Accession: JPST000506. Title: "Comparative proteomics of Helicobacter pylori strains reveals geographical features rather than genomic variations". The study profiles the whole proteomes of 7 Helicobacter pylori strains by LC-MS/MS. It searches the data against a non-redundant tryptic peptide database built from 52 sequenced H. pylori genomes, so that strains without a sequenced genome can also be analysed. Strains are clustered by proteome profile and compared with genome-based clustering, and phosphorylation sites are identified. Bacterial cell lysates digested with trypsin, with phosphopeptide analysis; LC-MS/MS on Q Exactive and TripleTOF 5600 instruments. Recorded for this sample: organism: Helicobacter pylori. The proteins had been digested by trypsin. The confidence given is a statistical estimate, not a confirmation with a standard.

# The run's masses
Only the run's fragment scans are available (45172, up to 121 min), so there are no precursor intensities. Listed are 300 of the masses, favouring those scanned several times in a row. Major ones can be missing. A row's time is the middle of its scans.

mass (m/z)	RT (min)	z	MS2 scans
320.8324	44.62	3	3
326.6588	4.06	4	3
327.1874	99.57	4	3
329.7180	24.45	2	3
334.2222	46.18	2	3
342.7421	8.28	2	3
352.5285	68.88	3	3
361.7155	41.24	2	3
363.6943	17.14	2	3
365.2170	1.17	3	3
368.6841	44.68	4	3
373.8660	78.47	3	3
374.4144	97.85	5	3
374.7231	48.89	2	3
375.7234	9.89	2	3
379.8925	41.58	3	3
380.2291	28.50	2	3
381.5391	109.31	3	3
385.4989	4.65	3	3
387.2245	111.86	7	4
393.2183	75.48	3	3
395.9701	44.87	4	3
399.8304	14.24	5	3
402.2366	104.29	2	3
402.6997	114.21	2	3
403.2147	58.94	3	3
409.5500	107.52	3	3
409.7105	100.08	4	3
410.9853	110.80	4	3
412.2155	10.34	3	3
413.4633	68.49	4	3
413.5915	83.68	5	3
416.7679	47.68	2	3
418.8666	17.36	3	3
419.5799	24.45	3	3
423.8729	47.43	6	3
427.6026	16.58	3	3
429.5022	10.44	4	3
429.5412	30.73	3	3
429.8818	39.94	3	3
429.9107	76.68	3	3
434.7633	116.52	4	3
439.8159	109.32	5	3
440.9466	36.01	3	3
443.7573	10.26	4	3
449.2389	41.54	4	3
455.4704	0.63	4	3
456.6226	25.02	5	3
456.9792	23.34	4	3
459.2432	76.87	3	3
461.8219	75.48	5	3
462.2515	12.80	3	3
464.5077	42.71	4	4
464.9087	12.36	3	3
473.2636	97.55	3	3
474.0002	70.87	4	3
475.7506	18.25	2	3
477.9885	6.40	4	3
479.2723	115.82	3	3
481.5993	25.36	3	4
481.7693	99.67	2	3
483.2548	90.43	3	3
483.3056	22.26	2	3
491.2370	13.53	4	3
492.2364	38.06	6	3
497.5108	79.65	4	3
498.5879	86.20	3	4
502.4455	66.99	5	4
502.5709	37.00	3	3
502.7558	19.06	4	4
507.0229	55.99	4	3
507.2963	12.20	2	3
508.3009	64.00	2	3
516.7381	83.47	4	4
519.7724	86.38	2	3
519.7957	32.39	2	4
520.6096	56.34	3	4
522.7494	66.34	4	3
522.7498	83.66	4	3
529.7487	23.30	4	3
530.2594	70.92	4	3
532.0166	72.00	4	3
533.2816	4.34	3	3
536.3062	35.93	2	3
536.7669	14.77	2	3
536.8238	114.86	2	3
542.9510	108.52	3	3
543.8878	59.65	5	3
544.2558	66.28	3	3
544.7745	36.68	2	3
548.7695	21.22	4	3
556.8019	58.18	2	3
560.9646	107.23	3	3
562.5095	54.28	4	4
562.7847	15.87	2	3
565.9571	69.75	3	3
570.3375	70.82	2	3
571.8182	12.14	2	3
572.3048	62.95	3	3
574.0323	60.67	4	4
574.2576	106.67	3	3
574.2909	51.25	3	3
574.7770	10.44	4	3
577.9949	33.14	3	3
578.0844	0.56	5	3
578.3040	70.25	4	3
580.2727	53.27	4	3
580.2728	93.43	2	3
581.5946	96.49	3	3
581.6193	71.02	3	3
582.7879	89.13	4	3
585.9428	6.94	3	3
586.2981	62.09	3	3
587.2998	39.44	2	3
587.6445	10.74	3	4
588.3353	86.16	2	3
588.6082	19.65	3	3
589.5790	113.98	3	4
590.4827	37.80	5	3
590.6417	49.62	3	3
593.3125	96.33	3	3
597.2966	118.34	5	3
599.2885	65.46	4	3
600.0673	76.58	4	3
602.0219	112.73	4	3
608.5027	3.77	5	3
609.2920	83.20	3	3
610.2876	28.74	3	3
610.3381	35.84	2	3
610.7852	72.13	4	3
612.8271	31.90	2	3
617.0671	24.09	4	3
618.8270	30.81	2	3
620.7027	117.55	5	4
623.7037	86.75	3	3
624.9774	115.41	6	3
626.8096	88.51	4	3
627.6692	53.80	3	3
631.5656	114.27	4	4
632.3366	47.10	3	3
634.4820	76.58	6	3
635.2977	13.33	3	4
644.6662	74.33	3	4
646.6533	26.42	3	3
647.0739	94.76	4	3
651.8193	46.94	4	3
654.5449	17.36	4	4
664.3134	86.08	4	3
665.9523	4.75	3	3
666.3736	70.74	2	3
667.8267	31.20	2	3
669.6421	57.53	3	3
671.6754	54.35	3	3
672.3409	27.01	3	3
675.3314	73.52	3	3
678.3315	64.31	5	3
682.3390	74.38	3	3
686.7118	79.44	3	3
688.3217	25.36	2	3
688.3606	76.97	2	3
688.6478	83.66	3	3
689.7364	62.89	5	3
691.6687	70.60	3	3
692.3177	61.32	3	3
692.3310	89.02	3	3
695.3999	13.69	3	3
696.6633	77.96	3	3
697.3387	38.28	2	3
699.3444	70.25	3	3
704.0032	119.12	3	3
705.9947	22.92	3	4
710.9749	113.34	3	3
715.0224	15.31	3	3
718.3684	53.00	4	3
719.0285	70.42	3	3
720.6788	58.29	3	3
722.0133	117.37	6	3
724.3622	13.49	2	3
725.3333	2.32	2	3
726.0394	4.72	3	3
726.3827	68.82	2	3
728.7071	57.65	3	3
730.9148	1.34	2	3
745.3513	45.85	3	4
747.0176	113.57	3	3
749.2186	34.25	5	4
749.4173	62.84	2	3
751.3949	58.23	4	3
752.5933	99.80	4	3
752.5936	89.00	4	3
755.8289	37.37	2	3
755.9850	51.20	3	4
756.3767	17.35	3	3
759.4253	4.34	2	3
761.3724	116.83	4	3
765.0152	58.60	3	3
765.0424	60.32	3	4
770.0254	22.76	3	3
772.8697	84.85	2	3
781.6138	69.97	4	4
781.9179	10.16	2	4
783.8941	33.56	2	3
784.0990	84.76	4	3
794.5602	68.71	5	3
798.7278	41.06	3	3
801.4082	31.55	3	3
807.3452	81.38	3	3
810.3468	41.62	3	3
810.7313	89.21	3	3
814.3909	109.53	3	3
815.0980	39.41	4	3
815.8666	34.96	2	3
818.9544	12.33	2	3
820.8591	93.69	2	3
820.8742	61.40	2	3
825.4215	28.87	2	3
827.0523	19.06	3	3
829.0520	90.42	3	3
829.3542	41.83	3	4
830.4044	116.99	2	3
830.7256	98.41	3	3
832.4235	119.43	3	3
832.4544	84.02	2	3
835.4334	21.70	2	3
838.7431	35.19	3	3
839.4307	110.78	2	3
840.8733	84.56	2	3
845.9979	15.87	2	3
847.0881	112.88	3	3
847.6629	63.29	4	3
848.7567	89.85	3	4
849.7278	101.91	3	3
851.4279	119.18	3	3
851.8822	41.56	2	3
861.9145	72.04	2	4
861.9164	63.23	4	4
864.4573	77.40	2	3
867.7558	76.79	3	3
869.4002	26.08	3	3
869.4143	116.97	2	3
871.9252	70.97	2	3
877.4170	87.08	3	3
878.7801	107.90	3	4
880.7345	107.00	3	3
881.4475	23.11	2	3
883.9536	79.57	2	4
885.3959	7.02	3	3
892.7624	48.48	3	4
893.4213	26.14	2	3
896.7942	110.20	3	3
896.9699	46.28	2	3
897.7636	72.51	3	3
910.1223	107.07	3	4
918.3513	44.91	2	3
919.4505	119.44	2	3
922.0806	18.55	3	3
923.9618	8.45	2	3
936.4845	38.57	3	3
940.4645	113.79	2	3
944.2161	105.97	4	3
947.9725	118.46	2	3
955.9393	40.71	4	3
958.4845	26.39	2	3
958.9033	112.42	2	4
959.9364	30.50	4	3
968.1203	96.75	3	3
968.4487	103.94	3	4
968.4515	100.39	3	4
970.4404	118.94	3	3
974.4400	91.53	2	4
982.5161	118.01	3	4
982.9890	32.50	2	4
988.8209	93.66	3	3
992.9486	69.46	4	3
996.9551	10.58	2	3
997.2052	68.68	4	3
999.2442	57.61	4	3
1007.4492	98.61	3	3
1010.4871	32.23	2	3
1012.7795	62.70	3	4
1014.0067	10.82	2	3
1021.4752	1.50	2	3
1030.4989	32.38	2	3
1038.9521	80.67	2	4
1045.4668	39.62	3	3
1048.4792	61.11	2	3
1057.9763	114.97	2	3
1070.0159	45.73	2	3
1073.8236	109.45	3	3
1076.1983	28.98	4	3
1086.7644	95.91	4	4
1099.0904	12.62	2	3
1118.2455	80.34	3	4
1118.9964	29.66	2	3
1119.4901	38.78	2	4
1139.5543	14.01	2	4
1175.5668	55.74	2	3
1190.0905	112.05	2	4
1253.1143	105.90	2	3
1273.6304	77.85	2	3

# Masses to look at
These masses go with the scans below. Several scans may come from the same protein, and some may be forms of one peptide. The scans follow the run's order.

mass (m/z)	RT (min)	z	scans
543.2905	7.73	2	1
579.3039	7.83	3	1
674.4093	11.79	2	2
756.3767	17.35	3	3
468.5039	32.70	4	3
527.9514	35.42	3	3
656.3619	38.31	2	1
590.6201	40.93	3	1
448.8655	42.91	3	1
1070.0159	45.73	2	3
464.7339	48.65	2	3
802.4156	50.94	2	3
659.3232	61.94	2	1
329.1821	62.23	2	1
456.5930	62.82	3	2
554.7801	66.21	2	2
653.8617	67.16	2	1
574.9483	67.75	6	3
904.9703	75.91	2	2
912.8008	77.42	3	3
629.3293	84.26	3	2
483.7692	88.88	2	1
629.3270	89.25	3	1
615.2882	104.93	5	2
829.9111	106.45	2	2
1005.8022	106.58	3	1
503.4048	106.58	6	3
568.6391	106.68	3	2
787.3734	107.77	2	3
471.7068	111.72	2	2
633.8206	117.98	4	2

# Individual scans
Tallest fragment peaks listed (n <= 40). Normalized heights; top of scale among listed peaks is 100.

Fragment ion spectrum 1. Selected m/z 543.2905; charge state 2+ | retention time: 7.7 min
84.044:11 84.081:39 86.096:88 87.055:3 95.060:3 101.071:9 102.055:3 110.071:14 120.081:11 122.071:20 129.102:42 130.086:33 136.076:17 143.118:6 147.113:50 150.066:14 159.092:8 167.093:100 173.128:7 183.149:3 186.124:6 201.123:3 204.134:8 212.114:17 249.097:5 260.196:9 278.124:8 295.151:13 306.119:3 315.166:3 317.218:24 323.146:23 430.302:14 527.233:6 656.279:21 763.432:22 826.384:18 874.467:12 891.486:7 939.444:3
Ion assignments:
  84.044 Imm-E-H2O
  84.081 Imm-K-NH3
  86.096 Imm-L/I
  101.071 Imm-Q
  102.055 Imm-E
  110.071 Imm-H
  120.081 Imm-F
  129.102 y1-H2O
  130.086 y1-NH3
  147.113 y1
  167.093 a1
  260.196 y2
  295.151 a2
  306.119 b2-NH3
  317.218 y3
  323.146 b2
  430.302 y4
  527.233 b4
  656.279 b5
  763.432 y7
  826.384 b7
  874.467 y8-NH3
  891.486 y8
Proposed peptides: {"[+57.0215]-HQGFEIGLK": 0.50, "H[+57.0215]QGFEIGLK": 0.40}
Localization is not certain.

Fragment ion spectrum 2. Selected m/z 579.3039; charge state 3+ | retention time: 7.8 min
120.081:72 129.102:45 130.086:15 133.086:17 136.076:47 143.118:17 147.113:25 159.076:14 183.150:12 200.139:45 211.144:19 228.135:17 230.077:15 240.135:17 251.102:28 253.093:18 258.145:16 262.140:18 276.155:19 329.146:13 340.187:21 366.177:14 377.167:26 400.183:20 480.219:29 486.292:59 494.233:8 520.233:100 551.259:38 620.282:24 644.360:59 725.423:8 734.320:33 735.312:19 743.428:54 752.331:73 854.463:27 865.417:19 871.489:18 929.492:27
Ion assignments:
  129.102 y1-H2O
  130.086 y1-NH3
  147.113 y1
  159.076 int(AS)
  183.150 int(PL-CO)
  200.139 int(LN-CO)
  211.144 int(PL)
  228.135 int(LN)
  253.093 b2
  258.145 y2-H2O
  276.155 y2
  340.187 int(PLE)
  366.177 b3
  480.219 b4
  486.292 y4
  551.259 b5
  620.282 b6-H2O
  644.360 y6
  725.423 y7-H2O
  734.320 b7-H2O
  735.312 b7-NH3
  743.428 y7
  752.331 b7
  854.463 y8-NH3
  865.417 b8
  871.489 y8
Proposed peptides: {"HDLNASNIQVSAPLEK": 0.99}

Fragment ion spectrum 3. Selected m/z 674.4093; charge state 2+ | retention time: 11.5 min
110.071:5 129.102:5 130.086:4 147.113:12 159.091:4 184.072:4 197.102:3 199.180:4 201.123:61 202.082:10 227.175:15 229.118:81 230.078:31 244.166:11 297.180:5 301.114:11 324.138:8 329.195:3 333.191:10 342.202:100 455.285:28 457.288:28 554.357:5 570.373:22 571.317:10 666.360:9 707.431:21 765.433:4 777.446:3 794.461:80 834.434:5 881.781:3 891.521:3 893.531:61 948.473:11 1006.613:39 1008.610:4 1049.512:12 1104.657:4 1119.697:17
Ion assignments:
  110.071 Imm-H
  129.102 y1-H2O
  130.086 y1-NH3
  147.113 y1
  199.180 int(II-CO)
  201.123 a2
  227.175 int(II)
  229.118 b2
  244.166 y2
  342.202 b3
  455.285 b4
  457.288 y4
  554.357 b5
  570.373 y5
  707.431 y6
  794.461 y7
  891.521 b8
  893.531 y8
  1006.613 y9
  1104.657 b10
  1119.697 y10
Proposed peptides: {"DIILVSHLGRPK": 0.99}
Looks chimeric with: NDATNDTTALWK (2+, m/z 675.32): b2 230.078, b3 301.114, y2 333.191, y7 834.434, y8 948.473, y9 1049.512

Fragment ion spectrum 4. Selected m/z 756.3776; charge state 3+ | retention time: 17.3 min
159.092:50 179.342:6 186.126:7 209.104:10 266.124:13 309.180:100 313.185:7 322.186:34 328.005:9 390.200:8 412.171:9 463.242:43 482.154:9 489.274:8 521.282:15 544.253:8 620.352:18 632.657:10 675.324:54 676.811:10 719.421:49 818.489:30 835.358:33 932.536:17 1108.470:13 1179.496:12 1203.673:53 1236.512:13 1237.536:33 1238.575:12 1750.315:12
Ion assignments:
  159.092 Imm-W
  209.104 int(AH)
  266.124 int(HQ)
  313.185 int(VVN)
  322.186 b3
  463.242 y3
  521.282 b5
  620.352 b6
  675.324 y5
  719.421 b7
  818.489 b8
  835.358 y6
  932.536 b9
  1108.470 y8
  1179.496 y9
  1236.512 y10
Proposed peptides: {"IAHQAVVVNVGASWC[+57.0215]PDC[+57.0215]RK": 0.99}

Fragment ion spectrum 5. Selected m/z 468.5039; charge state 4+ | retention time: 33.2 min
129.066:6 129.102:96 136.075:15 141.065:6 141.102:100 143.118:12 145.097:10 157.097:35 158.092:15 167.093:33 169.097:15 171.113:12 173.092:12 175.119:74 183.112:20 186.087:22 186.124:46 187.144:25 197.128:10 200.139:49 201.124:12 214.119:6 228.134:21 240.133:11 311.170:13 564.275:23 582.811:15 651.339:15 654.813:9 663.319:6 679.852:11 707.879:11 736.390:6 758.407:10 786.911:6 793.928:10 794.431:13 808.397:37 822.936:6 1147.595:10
Ion assignments:
  129.066 b1
  136.075 Imm-Y
  158.092 a2
  175.119 y1
  186.087 b2
  228.134 int(GVA)
  564.275 y4
  582.811 y9++
  651.339 y10++
  707.879 y11++
  758.407 y12++
  793.928 y13++
  794.431 y13++ M+1
  808.397 y6
  1147.595 y9-NH3
Proposed peptides: {"[+57.0215]-AGVATIHSLRPFPYER": 0.55, "AGVATIH[+57.0215]SLRPFPYER": 0.15, "anything else": 0.30}
Localization is not certain.

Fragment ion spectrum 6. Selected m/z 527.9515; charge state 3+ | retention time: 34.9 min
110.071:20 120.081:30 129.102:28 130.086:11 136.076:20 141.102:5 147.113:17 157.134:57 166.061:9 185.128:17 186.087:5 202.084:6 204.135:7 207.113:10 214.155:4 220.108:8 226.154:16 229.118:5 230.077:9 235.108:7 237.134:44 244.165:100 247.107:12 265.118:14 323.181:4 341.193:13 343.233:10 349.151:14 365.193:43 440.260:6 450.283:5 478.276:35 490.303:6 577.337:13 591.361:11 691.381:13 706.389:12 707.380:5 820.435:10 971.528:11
Ion assignments:
  110.071 Imm-H
  120.081 Imm-F
  129.102 y1-H2O
  130.086 y1-NH3
  147.113 y1
  186.087 int(NA)
  202.084 int(NS)
  207.113 int(SF-CO)
  226.154 y2-H2O
  229.118 int(LD)
  230.077 int(DN)
  235.108 int(SF)
  237.134 b2
  244.165 y2
  343.233 y3
  349.151 int(NSF)
  365.193 b3
  450.283 a4
  478.276 b4
  490.303 y4
  577.337 y5
  591.361 b5
  691.381 y6
  706.389 b6
  820.435 b7
Proposed peptides: {"VHQILDNANSFVPK": 0.99}

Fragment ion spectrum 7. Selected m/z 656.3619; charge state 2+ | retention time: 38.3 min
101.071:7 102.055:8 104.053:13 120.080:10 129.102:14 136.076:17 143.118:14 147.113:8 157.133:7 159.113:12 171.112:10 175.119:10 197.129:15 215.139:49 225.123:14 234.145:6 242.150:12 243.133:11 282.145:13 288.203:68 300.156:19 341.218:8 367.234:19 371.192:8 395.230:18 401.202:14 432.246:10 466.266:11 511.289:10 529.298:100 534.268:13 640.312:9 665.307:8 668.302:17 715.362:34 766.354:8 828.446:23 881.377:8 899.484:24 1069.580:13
Ion assignments:
  102.055 a1
  129.102 y1-H2O
  143.118 int(IG-CO)
  147.113 y1
  171.112 int(IG)
  215.139 a2
  225.123 b2-H2O
  234.145 y2
  242.150 int(GLA)
  243.133 b2
  282.145 b3-H2O
  300.156 b3
  371.192 int(ALGE)
  395.230 b4-H2O
  432.246 y4
  466.266 b5-H2O
  511.289 y5-H2O
  529.298 y5
  715.362 y7
  828.446 y8
  899.484 y9
  1069.580 y11
Proposed peptides: {"EIGLALGEPPTSK": 0.99}

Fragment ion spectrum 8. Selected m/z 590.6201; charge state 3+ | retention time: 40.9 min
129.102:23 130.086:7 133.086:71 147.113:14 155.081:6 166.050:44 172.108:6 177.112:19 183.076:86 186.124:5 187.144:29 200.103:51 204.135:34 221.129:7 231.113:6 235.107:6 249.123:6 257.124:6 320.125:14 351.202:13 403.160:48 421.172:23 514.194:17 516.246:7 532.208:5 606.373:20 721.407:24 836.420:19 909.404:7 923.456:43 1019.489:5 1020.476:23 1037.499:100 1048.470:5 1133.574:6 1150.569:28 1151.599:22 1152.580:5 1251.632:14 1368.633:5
Ion assignments:
  129.102 y1-H2O
  130.086 y1-NH3
  147.113 y1
  172.108 a2
  183.076 b2-NH3
  186.124 y2-H2O
  200.103 b2
  204.135 y2
  221.129 int(FT-CO)
  231.113 int(FT-H2O)
  249.123 int(FT)
  257.124 b3
  320.125 int(GDF)
  351.202 y3
  421.172 int(GDFT)
  606.373 y5
  721.407 y6
  836.420 y7
  923.456 y8
  1019.489 y9-H2O
  1020.476 y9-NH3
  1037.499 y9
  1251.632 y11
Proposed peptides: {"AQGDFTINSDDRVFGK": 0.99}

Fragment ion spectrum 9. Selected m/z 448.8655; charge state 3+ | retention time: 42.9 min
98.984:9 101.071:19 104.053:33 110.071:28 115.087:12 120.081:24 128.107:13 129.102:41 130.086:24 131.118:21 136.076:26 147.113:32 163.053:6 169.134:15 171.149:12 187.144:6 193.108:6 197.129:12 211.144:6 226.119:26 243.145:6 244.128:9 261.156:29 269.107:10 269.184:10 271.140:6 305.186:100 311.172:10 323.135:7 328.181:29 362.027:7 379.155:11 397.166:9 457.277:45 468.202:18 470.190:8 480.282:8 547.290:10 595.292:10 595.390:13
Ion assignments:
  101.071 Imm-Q
  104.053 Imm-M
  120.081 Imm-F
  129.102 y1-H2O
  130.086 y1-NH3
  147.113 y1
  470.190 b4-H2O
  480.282 y4
  595.292 y5
Proposed peptides: {"ETQEMMDFSVK": 0.90}

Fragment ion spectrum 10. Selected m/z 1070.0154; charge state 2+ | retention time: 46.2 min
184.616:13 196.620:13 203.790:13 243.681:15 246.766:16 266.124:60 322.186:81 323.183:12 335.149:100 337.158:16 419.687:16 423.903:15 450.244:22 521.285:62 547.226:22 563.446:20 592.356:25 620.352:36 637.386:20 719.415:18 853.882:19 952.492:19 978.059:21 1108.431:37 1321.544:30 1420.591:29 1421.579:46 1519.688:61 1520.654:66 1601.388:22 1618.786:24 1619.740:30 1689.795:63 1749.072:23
Compared with scan 4, this peptide measures about 128.09 Da lighter. Recurring here: that scan's b3, b5, b6 and b7. Shifted by that mass: scan 4's y3 to 335.149 (y2 here), y5 to 547.226 (y4 here), y10 to 1108.431 (y9 here).
Ion assignments:
  266.124 int(HQ)
  322.186 b3
  335.149 y2
  337.158 int(AHQ)
  450.244 b4
  521.285 b5
  547.226 y4
  592.356 a6
  620.352 b6
  719.415 b7
  1108.431 y9
  1321.544 y11
  1420.591 y12
  1421.579 y12 M+1
  1519.688 y13
  1618.786 y14
Proposed peptides: {"IAHQAVVVNVGASWC[+57.0215]PDC[+57.0215]R": 0.99}

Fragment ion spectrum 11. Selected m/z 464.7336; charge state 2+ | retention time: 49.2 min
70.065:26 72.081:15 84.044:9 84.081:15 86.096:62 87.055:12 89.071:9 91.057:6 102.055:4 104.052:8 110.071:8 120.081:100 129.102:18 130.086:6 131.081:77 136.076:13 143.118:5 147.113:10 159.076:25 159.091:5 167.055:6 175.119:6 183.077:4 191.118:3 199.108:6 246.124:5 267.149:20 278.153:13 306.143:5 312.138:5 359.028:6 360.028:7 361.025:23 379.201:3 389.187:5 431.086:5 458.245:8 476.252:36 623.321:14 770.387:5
Ion assignments:
  70.065 Imm-P
  84.081 Imm-K-NH3
  104.052 Imm-M
  120.081 Imm-F
  129.102 y1-H2O
  130.086 y1-NH3
  131.081 a2
  147.113 y1
  159.076 b2
  199.108 int(PT)
  278.153 y2
  306.143 b3
  379.201 y3
  458.245 y4-H2O
  476.252 y4
  623.321 y5
  770.387 y6
Proposed peptides: {"SAFFPTMK": 0.99}

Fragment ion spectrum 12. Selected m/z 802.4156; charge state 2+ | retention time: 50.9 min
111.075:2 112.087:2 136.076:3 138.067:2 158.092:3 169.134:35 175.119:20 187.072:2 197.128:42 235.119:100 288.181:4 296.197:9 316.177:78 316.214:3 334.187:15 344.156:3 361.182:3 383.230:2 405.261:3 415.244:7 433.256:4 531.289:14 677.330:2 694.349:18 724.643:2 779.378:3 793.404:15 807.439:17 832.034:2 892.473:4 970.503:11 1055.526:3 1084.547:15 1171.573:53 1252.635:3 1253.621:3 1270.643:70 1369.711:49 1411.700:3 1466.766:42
Ion assignments:
  112.087 Imm-R-NH3
  136.076 Imm-Y
  158.092 y1-NH3
  169.134 int(PV-CO)
  175.119 y1
  187.072 int(GE)
  197.128 int(PV)
  235.119 b2
  296.197 int(PVV)
  316.177 b3-H2O
  334.187 b3
  344.156 y3-NH3
  361.182 y3
  383.230 int(PVVS)
  405.261 a4
  415.244 b4-H2O
  433.256 b4
  531.289 y5
  677.330 y6-NH3
  694.349 y6
  779.378 b7-H2O
  793.404 precursor-H2O++
  807.439 y7
  892.473 b8-H2O
  970.503 y8
  1055.526 b9-H2O
  1084.547 y9
  1171.573 y10
  1252.635 y11-H2O
  1253.621 y11-NH3
  1270.643 y11
  1369.711 y12
  1411.700 b13-H2O
  1466.766 y13
Proposed peptides: {"HPVVSNYIYGLGER": 0.99}

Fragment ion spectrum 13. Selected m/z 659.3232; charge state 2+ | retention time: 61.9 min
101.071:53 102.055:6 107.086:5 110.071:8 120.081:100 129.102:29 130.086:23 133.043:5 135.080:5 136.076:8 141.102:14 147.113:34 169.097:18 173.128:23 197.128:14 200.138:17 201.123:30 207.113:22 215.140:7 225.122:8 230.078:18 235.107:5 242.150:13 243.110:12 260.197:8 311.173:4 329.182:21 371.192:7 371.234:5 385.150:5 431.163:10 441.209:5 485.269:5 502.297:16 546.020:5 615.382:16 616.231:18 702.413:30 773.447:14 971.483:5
Ion assignments:
  101.071 Imm-Q
  120.081 Imm-F
  129.102 y1-H2O
  130.086 y1-NH3
  147.113 y1
  173.128 int(SL-CO)
  201.123 int(SL)
  230.078 int(DN)
  242.150 int(QI)
  243.110 int(NQ)
  260.197 y2
  371.234 y3-NH3
  485.269 y4-NH3
  502.297 y4
  615.382 y5
  616.231 b6
  702.413 y6
  773.447 y7
Proposed peptides: {"[-17.0265]-QGFDNASLNQIK": 0.99}

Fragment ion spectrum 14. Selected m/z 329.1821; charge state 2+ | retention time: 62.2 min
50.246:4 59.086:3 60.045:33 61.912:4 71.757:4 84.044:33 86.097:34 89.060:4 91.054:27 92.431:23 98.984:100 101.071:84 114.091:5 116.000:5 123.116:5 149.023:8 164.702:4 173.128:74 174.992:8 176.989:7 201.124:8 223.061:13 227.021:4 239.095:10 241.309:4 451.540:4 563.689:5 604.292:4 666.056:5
Ion assignments:
  84.044 Imm-E-H2O
Proposed peptides: {"AEAAAPK": 0.60, "anything else": 0.40}

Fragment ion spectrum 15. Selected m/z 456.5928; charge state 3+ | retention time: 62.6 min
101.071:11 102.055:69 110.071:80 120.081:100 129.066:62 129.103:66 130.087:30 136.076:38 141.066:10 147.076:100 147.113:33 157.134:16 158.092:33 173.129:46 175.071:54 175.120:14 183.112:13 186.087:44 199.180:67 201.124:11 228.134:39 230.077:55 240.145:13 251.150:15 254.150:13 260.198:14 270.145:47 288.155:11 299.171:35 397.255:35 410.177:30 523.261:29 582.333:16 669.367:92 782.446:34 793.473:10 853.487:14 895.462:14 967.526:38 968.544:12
Ion assignments:
  110.071 Imm-H
  129.103 y1-H2O
  130.087 y1-NH3
  147.076 a2
  147.113 y1
  158.092 int(NA-CO)
  173.129 int(SL-CO)
  175.071 b2
  183.112 int(SL-H2O)
  186.087 int(NA)
  201.124 int(SL)
  228.134 int(IN)
  251.150 int(HL)
  260.198 y2
  270.145 b3-H2O
  288.155 b3
  299.171 int(INA)
  397.255 y3
  410.177 int(SNAH)
  582.333 y5
  669.367 y6
  782.446 y7
  853.487 y8
  967.526 y9
  968.544 y9 M+1
Proposed peptides: {"SSLINALSNAHLK": 0.99}

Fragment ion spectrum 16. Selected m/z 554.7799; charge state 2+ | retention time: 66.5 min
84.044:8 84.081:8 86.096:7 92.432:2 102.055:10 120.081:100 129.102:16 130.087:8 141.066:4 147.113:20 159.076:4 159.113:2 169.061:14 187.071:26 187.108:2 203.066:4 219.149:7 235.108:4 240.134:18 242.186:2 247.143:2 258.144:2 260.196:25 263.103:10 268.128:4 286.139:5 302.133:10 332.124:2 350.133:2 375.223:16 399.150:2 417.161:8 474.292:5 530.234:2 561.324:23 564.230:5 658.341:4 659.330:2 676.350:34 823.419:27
Ion assignments:
  84.044 Imm-E-H2O
  84.081 Imm-K-NH3
  86.096 Imm-L/I
  102.055 a1
  120.081 Imm-F
  129.102 y1-H2O
  130.087 y1-NH3
  147.113 y1
  159.076 a2
  159.113 int(SV-CO)
  169.061 b2-H2O
  187.071 b2
  187.108 int(SV)
  203.066 int(DS)
  219.149 int(VF-CO)
  235.108 int(FD-CO)
  242.186 y2-H2O
  247.143 int(VF)
  258.144 a3
  260.196 y2
  263.103 int(FD)
  268.128 b3-H2O
  286.139 b3
  302.133 int(DSV)
  332.124 int(FDS-H2O)
  350.133 int(FDS)
  375.223 y3
  417.161 int(DSVD)
  474.292 y4
  561.324 y5
  658.341 y6-H2O
  659.330 y6-NH3
  676.350 y6
  823.419 y7
Proposed peptides: {"EGVFDSVDLK": 0.99}

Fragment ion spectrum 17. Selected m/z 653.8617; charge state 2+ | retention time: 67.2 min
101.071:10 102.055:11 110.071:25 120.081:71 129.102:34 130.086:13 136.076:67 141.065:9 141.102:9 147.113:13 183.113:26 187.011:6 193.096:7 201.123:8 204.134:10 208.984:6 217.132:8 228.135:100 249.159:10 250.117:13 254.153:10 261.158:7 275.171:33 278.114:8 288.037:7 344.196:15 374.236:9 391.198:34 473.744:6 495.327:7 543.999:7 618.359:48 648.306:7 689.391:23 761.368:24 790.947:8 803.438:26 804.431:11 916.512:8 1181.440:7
Ion assignments: -
Proposed peptides: unassigned

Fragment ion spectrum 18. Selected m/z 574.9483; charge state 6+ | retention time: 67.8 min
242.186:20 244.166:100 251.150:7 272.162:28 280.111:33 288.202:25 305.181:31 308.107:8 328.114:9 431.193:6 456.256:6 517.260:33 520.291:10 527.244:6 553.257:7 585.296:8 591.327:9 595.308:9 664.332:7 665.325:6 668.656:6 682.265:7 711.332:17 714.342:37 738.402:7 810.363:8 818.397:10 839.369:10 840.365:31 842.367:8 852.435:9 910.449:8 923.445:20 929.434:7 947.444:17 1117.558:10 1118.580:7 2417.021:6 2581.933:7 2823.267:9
Ion assignments: -
Proposed peptides: unknown

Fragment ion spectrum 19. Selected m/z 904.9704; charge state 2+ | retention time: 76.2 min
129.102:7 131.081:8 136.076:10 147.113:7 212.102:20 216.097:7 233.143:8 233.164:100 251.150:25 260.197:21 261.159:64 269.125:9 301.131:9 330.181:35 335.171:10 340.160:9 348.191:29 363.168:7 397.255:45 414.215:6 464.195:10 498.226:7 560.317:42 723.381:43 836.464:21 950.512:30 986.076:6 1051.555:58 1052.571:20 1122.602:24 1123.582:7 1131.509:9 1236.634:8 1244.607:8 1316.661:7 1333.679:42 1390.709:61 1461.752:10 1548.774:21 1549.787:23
Ion assignments:
  129.102 y1-H2O
  136.076 Imm-Y
  147.113 y1
  212.102 int(PN)
  216.097 int(TN)
  233.164 a2
  251.150 int(HL)
  260.197 y2
  261.159 b2
  269.125 int(GPN)
  301.131 int(YH)
  330.181 b3-H2O
  340.160 int(AGPN)
  348.191 b3
  397.255 y3
  414.215 int(YHL)
  464.195 int(YYH)
  498.226 int(PNATN)
  560.317 y4
  723.381 y5
  836.464 y6
  950.512 y7
  1051.555 y8
  1052.571 y8 M+1
  1122.602 y9
  1236.634 y10
  1316.661 y11-NH3
  1333.679 y11
  1390.709 y12
  1461.752 y13
  1548.774 y14
  1549.787 y14 M+1
Proposed peptides: {"FLSAGPNATNLYYHLK": 0.99}

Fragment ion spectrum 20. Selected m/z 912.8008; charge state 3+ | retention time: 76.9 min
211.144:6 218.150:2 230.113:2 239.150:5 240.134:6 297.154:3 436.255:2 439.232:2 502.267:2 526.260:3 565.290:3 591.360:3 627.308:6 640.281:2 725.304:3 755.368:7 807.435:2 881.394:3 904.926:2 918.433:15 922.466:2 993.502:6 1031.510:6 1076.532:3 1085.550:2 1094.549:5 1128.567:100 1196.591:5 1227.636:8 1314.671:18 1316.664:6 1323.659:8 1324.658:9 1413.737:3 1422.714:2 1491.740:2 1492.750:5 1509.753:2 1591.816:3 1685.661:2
Ion assignments:
  211.144 int(PI)
  230.113 int(QT)
  439.232 y3
  502.267 int(PIYQ)
  526.260 y4
  591.360 b6
  627.308 y5
  755.368 y6
  807.435 b8
  918.433 y7
  922.466 b9
  993.502 b10
  1031.510 y8
  1076.532 b11-H2O
  1094.549 b11
  1128.567 y9
  1227.636 y10
  1314.671 y11
  1323.659 b14
  1324.658 b14 M+1
  1413.737 y12
  1422.714 b15
  1491.740 b16-H2O
  1509.753 b16
Proposed peptides: {"LIHGGISEDATTGAVSVPIYQTSTYR": 0.99}

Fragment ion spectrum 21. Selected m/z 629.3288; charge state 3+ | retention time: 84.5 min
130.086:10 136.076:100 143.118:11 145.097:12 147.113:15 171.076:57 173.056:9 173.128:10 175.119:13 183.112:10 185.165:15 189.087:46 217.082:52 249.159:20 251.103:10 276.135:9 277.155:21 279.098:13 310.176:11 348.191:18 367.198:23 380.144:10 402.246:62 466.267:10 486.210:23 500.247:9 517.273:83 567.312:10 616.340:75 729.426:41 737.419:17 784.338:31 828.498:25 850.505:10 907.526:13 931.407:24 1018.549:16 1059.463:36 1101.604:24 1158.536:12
Ion assignments:
  175.119 y1
  402.246 y4
  486.210 b4
  784.338 b7
  931.407 b8
  1059.463 b9
  1158.536 b10
Proposed peptides: {"GSFH[+57.0215]PSNFQVLVNGGIR": 0.20, "[+57.0215]-GSFHPSNFQVLVNGGIR": 0.15, "anything else": 0.65}
Localization is not certain.

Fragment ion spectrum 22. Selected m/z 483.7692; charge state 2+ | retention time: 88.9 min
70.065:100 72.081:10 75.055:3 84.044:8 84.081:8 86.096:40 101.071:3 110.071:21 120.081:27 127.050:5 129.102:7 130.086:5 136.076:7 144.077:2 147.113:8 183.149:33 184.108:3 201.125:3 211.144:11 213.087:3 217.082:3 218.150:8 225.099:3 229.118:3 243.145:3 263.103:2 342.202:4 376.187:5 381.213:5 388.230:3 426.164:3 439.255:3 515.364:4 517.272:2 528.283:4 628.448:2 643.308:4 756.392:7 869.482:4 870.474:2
Ion assignments:
  70.065 Imm-P
  84.081 Imm-K-NH3
  86.096 Imm-L/I
  120.081 Imm-F
  129.102 y1-H2O
  130.086 y1-NH3
  136.076 Imm-Y
  147.113 y1
  183.149 a2
  201.125 y2-NH3
  211.144 b2
  218.150 y2
  229.118 int(LD)
  263.103 int(DF)
  342.202 int(LLD)
  376.187 int(LDF)
  381.213 y3
  426.164 int(DFY)
  439.255 b4
  528.283 y4
  643.308 y5
  756.392 y6
  869.482 y7
  870.474 y7 M+1
Proposed peptides: {"PLLDFYAK": 0.99}

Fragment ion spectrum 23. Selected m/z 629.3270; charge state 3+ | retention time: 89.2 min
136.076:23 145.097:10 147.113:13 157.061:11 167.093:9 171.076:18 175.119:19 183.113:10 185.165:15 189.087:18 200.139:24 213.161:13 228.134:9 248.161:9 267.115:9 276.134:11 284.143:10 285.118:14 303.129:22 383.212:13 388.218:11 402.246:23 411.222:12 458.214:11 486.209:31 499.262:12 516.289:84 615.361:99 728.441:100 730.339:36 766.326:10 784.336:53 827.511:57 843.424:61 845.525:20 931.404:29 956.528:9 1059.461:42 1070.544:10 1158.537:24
Ion assignments:
  175.119 y1
  185.165 int(VL-CO)
  200.139 int(QV-CO)
  213.161 int(VL)
  228.134 int(QV)
  276.134 int(FQ)
  402.246 y4
  458.214 a4
  486.209 b4
  499.262 y5-NH3
  516.289 y5
  615.361 y6
  728.441 y7
  766.326 b7-H2O
  784.336 b7
  827.511 y8
  931.404 b8
  1059.461 b9
  1158.537 b10
Proposed peptides: {"GSFH[+57.0215]PSNFQVLVNGGIR": 0.40, "[+57.0215]-GSFHPSNFQVLVNGGIR": 0.30, "anything else": 0.30}
Localization is not certain.

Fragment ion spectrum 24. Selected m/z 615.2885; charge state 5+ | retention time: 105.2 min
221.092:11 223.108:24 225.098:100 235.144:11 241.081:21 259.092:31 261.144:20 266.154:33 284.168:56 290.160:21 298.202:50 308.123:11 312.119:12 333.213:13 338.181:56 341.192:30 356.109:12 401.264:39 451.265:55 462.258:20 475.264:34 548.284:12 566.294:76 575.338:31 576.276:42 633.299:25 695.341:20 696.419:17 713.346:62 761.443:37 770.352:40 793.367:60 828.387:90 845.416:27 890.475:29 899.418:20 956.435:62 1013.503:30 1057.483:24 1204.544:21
Ion assignments:
  221.092 int(YG)
  225.098 b2
  241.081 int(EE-H2O)
  259.092 int(EE)
  284.168 y2
  308.123 int(SYG)
  338.181 b3
  451.265 b4
  548.284 b5-H2O
  566.294 b5
  576.276 y4
  695.341 b6-H2O
  770.352 y5
  828.387 b7
  956.435 y6
Proposed peptides: {"HSLLDFDKPVSYGAQAEEEWH[+57.0215]YEHK": 0.15, "HSLLDFDKPVSYGAQAEEEWHYEH[+57.0215]K": 0.10, "anything else": 0.75}
Localization is not certain.

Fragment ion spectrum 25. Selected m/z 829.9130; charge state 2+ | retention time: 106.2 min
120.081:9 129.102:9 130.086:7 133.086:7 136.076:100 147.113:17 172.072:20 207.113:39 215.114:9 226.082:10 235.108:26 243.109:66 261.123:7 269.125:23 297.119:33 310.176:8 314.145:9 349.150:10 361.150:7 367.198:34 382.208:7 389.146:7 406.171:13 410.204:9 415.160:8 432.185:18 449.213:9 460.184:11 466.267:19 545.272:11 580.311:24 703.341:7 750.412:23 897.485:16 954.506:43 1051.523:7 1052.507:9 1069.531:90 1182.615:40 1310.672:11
Ion assignments:
  120.081 Imm-F
  129.102 y1-H2O
  130.086 y1-NH3
  136.076 Imm-Y
  147.113 y1
  172.072 int(NG)
  207.113 a2
  235.108 b2
  243.109 int(ANG)
  310.176 y2
  314.145 int(ANGA)
  349.150 b3
  367.198 y3
  389.146 b4-NH3
  406.171 b4
  460.184 b5-NH3
  466.267 y4
  580.311 y5
  750.412 y7
  897.485 y8
  954.506 y9
  1052.507 y10-NH3
  1069.531 y10
  1182.615 y11
  1310.672 y13
Proposed peptides: {"YANGALN[+0.9840]GFGLNVGYK": 0.99}

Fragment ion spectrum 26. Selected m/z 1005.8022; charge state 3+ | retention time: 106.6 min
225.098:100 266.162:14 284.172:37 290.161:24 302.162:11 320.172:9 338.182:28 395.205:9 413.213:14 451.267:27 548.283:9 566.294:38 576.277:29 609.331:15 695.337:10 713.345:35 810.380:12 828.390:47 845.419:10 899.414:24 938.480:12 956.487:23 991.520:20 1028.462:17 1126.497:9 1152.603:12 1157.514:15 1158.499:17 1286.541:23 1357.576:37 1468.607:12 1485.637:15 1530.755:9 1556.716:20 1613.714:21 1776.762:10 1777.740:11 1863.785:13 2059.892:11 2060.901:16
Ion assignments:
  225.098 b2
  266.162 y2-H2O
  284.172 y2
  320.172 b3-H2O
  338.182 b3
  395.205 y3-H2O
  413.213 y3
  451.267 b4
  548.283 b5-H2O
  566.294 b5
  576.277 y4
  810.380 b7-H2O
  828.390 b7
  899.414 y6
  938.480 b8-H2O
  956.487 b8
  1028.462 y7
  1152.603 b10
  1157.514 y8
  1158.499 y8 M+1
  1286.541 y9
  1357.576 y10
  1468.607 y11-NH3
  1485.637 y11
  1530.755 b14
  1613.714 y13
  1776.762 y14
  1777.740 y14 M+1
  1863.785 y15
  2059.892 y17
  2060.901 y17 M+1
Proposed peptides: {"HSLLDFDKPVSYGAQAEEEWHYEHK": 0.99}

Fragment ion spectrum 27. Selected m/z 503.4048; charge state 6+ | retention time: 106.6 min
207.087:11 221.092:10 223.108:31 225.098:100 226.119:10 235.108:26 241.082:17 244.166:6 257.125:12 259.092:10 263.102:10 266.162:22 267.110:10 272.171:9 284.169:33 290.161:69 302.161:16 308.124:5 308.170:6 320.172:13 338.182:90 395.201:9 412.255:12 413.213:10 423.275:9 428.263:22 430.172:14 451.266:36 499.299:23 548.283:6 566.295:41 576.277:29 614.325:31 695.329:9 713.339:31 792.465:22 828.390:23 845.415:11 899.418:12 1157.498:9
The same neutral mass as scan 26, at another charge and at about the same time. Shared peaks include that scan's b4, b5, b7, y2, y3, y4, y6 and y8.
Ion assignments:
  207.087 b2-H2O
  221.092 int(YG)
  225.098 b2
  235.108 int(DF-CO)
  241.082 int(EE-H2O)
  257.125 int(GAQ)
  259.092 int(EE)
  263.102 int(DF)
  266.162 y2-H2O
  267.110 int(EH)
  284.169 y2
  308.124 int(SYG)
  320.172 b3-H2O
  338.182 b3
  395.201 y3-H2O
  412.255 int(KPVS)
  413.213 y3
  423.275 a4
  430.172 int(HYE)
  451.266 b4
  548.283 b5-H2O
  566.295 b5
  576.277 y4
  828.390 b7
  899.418 y6
  1157.498 y8
Proposed peptides: {"HSLLDFDKPVSYGAQAEEEWHYEHK": 0.90}

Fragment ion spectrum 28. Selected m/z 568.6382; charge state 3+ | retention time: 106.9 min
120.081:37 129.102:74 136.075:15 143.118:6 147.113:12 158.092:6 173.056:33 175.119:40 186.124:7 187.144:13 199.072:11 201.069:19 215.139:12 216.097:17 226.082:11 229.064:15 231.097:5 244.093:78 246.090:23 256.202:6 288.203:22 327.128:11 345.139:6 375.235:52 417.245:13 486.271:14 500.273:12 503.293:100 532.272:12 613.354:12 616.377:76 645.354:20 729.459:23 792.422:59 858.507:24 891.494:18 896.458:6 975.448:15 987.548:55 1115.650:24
Ion assignments:
  158.092 y1-NH3
  175.119 y1
  187.144 int(TL-CO)
  215.139 int(TL)
  216.097 int(QS)
  226.082 int(NE-H2O)
  229.064 b2-NH3
  231.097 int(ET)
  244.093 int(NE)
  246.090 b2
  288.203 y2
  327.128 int(NET-H2O)
  345.139 int(NET)
  375.235 y3
  486.271 y4-NH3
  500.273 int(LKEE)
  503.293 y4
  616.377 y5
  729.459 y6
  858.507 y7
  975.448 b8
  987.548 y8
  1115.650 y9
Proposed peptides: {"MNETLKEELLQSIR": 0.99}

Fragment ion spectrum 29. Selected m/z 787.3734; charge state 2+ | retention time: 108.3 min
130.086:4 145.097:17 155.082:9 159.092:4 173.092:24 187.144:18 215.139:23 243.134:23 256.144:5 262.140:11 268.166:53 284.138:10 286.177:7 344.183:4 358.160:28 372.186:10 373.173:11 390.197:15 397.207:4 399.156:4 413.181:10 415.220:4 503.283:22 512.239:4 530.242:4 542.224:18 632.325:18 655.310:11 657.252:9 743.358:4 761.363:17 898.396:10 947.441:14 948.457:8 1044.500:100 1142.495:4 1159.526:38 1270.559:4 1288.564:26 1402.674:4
Ion assignments:
  130.086 y1-NH3
  145.097 a2
  155.082 b2-H2O
  159.092 Imm-W
  173.092 b2
  187.144 int(TI-CO)
  215.139 int(TI)
  243.134 int(IE)
  256.144 int(PW-CO)
  262.140 y2
  268.166 b3-H2O
  284.138 int(PW)
  286.177 b3
  344.183 int(TIE)
  358.160 int(IED)
  372.186 y3-H2O
  373.173 y3-NH3
  390.197 y3
  397.207 b4-H2O
  413.181 int(PWE)
  415.220 b4
  503.283 y4
  512.239 b5-H2O
  530.242 b5
  542.224 int(PWEE)
  632.325 y5
  655.310 int(PWEEI)
  743.358 y6-H2O
  761.363 y6
  947.441 y7
  948.457 y7 M+1
  1044.500 y8
  1142.495 y9-NH3
  1159.526 y9
  1270.559 y10-H2O
  1288.564 y10
Proposed peptides: {"ATIEDPWEEIQDK": 0.99}

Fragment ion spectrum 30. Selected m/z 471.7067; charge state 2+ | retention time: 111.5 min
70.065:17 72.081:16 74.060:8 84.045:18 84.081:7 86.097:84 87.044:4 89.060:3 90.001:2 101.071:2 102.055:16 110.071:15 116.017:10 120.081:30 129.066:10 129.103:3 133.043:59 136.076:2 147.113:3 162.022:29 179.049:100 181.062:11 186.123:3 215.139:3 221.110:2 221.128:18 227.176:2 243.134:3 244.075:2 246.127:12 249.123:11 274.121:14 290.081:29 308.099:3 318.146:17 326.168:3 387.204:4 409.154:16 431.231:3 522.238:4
Ion assignments:
  74.060 a1
  84.045 Imm-E-H2O
  86.097 Imm-L/I
  102.055 Imm-E
  120.081 Imm-F
  133.043 Imm-C(cam)
  179.049 y1
  215.139 int(LE-CO)
  221.128 a2
  227.176 int(LL)
  243.134 int(LE)
  246.127 int(C[+57.0215]L-CO)
  249.123 b2
  274.121 int(C[+57.0215]L)
  290.081 y2-H2O
  387.204 int(C[+57.0215]LL)
  409.154 b3
  522.238 b4
Proposed peptides: {"TFC[+57.0215]LLEC[+57.0215]": 0.99}

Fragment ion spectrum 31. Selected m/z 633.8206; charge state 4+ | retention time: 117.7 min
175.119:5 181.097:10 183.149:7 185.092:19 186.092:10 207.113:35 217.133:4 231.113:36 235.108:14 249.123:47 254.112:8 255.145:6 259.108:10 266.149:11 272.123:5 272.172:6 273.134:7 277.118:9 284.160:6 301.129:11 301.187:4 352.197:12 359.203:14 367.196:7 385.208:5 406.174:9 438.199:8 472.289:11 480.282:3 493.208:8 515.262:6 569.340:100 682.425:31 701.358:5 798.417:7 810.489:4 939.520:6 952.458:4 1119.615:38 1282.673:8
Ion assignments:
  175.119 y1
  185.092 int(SP)
  207.113 int(FS-CO)
  235.108 int(FS)
  249.123 a2
  254.112 int(SPS-H2O)
  255.145 y2-NH3
  259.108 b2-H2O
  266.149 int(PSV-H2O)
  272.123 int(SPS)
  272.172 y2
  277.118 b2
  284.160 int(PSV)
  359.203 y3
  385.208 int(PSVT)
  406.174 b3-H2O
  472.289 y4
  493.208 b4-H2O
  569.340 y5
  682.425 y6
  810.489 y7
  939.520 y8
Proposed peptides: {"EFFSPSVTIH[+57.0215]YPMEQLPLSPR": 0.15, "EFFSPSVTIHYPM[+57.0215]EQLPLSPR": 0.15, "anything else": 0.70}
Localization is not certain.

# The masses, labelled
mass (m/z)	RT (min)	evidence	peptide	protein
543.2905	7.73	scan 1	[+57.0215]-HQGFEIGLK (site uncertain)	Uncharacterized protein (A0A086RS75)
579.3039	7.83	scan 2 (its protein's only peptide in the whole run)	HDLNASNIQVSAPLEK	Flagellar hook-length control protein FliK (A0A7K1P1B0) (rests on one peptide)
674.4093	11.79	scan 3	DIILVSHLGRPK	pgk
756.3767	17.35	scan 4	IAHQAVVVNVGASWC[+57.0215]PDC[+57.0215]RK	DUF953 domain-containing protein (A0A2T6Q139)
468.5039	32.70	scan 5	[+57.0215]-AGVATIHSLRPFPYER (uncertain)	2-oxoacid:ferredoxin oxidoreductase subunit alpha (A0A293SDE7), if the peptide is right
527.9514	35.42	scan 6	VHQILDNANSFVPK	metG
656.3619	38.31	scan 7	EIGLALGEPPTSK	fliI
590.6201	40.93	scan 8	AQGDFTINSDDRVFGK	NADH dehydrogenase (A0A4Y4WQZ7)
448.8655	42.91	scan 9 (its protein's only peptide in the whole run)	ETQEMMDFSVK	adhC2 (rests on one peptide)
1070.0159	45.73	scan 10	IAHQAVVVNVGASWC[+57.0215]PDC[+57.0215]R	DUF953 domain-containing protein (A0A2T6Q139)
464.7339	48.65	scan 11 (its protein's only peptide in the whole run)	SAFFPTMK	CvpA family protein (A0A7K1NYQ1) (rests on one peptide)
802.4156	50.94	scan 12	HPVVSNYIYGLGER	2-oxoacid:ferredoxin oxidoreductase subunit alpha (A0A293SDE7)
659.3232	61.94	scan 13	[-17.0265]-QGFDNASLNQIK	Periplasmic protein (A0A1A9HE84)
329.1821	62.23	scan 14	AEAAAPK (uncertain)	a variant or close relative of NADH dehydrogenase (A0A4Y4WQZ7), if the peptide is right
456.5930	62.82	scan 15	SSLINALSNAHLK	feoB
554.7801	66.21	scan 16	EGVFDSVDLK	NADH dehydrogenase (A0A4Y4WQZ7)
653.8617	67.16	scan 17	unlabelled	-
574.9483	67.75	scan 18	unlabelled	-
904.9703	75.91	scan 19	FLSAGPNATNLYYHLK	hopE
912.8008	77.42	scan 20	LIHGGISEDATTGAVSVPIYQTSTYR	metB
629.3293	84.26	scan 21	GSFH[+57.0215]PSNFQVLVNGGIR (only a guess)	Uncharacterized protein (A0A086RS75), if the peptide is right
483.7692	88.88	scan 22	PLLDFYAK	metG
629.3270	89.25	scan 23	GSFH[+57.0215]PSNFQVLVNGGIR (only a guess)	Uncharacterized protein (A0A086RS75), if the peptide is right
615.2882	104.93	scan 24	HSLLDFDKPVSYGAQAEEEWH[+57.0215]YEHK (only a guess)	2-oxoacid:ferredoxin oxidoreductase subunit alpha (A0A293SDE7), if the peptide is right
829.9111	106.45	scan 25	YANGALN[+0.9840]GFGLNVGYK	hopE
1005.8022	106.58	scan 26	HSLLDFDKPVSYGAQAEEEWHYEHK	2-oxoacid:ferredoxin oxidoreductase subunit alpha (A0A293SDE7)
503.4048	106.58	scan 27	HSLLDFDKPVSYGAQAEEEWHYEHK	2-oxoacid:ferredoxin oxidoreductase subunit alpha (A0A293SDE7)
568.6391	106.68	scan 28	MNETLKEELLQSIR	apt
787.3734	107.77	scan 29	ATIEDPWEEIQDK	rpsA
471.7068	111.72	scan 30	TFC[+57.0215]LLEC[+57.0215]	apt
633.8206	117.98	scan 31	EFFSPSVTIH[+57.0215]YPMEQLPLSPR (only a guess)	nuoI, if the peptide is right

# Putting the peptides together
- Scans 4 and 10: 2 peptides of DUF953 domain-containing protein (C2R72_00835, A0A2T6Q139). These scans cover residues 14-33 of its 104 residues.
- Scans 6 and 22: 2 peptides of Methionine--tRNA ligase (metG, P56127). These scans cover residues 172-179 and 392-405 of its 650 residues.
- Scans 8 and 16: 2 peptides of NADH dehydrogenase (B0X69_08510, A0A4Y4WQZ7). These scans cover residues 621-636 and 842-851 of its 854 residues. Scan 14 may belong here too.
- Scans 12, 26 and 27: 2 peptides of 2-oxoacid:ferredoxin oxidoreductase subunit alpha (RGC53_05220, A0A293SDE7). These scans cover residues 204-228 and 353-366 of its 407 residues. Scans 5 and 24 may belong here too.
- Scans 19 and 25: 2 peptides of Hop family outer membrane protein HopE (hopE, A0A0L6D671). These scans cover residues 80-95 and 245-260 of its 273 residues.
- Scans 28 and 30: 2 peptides of Adenine phosphoribosyltransferase (apt, O25296). These scans cover residues 1-14 and 173-179 of its 179 residues.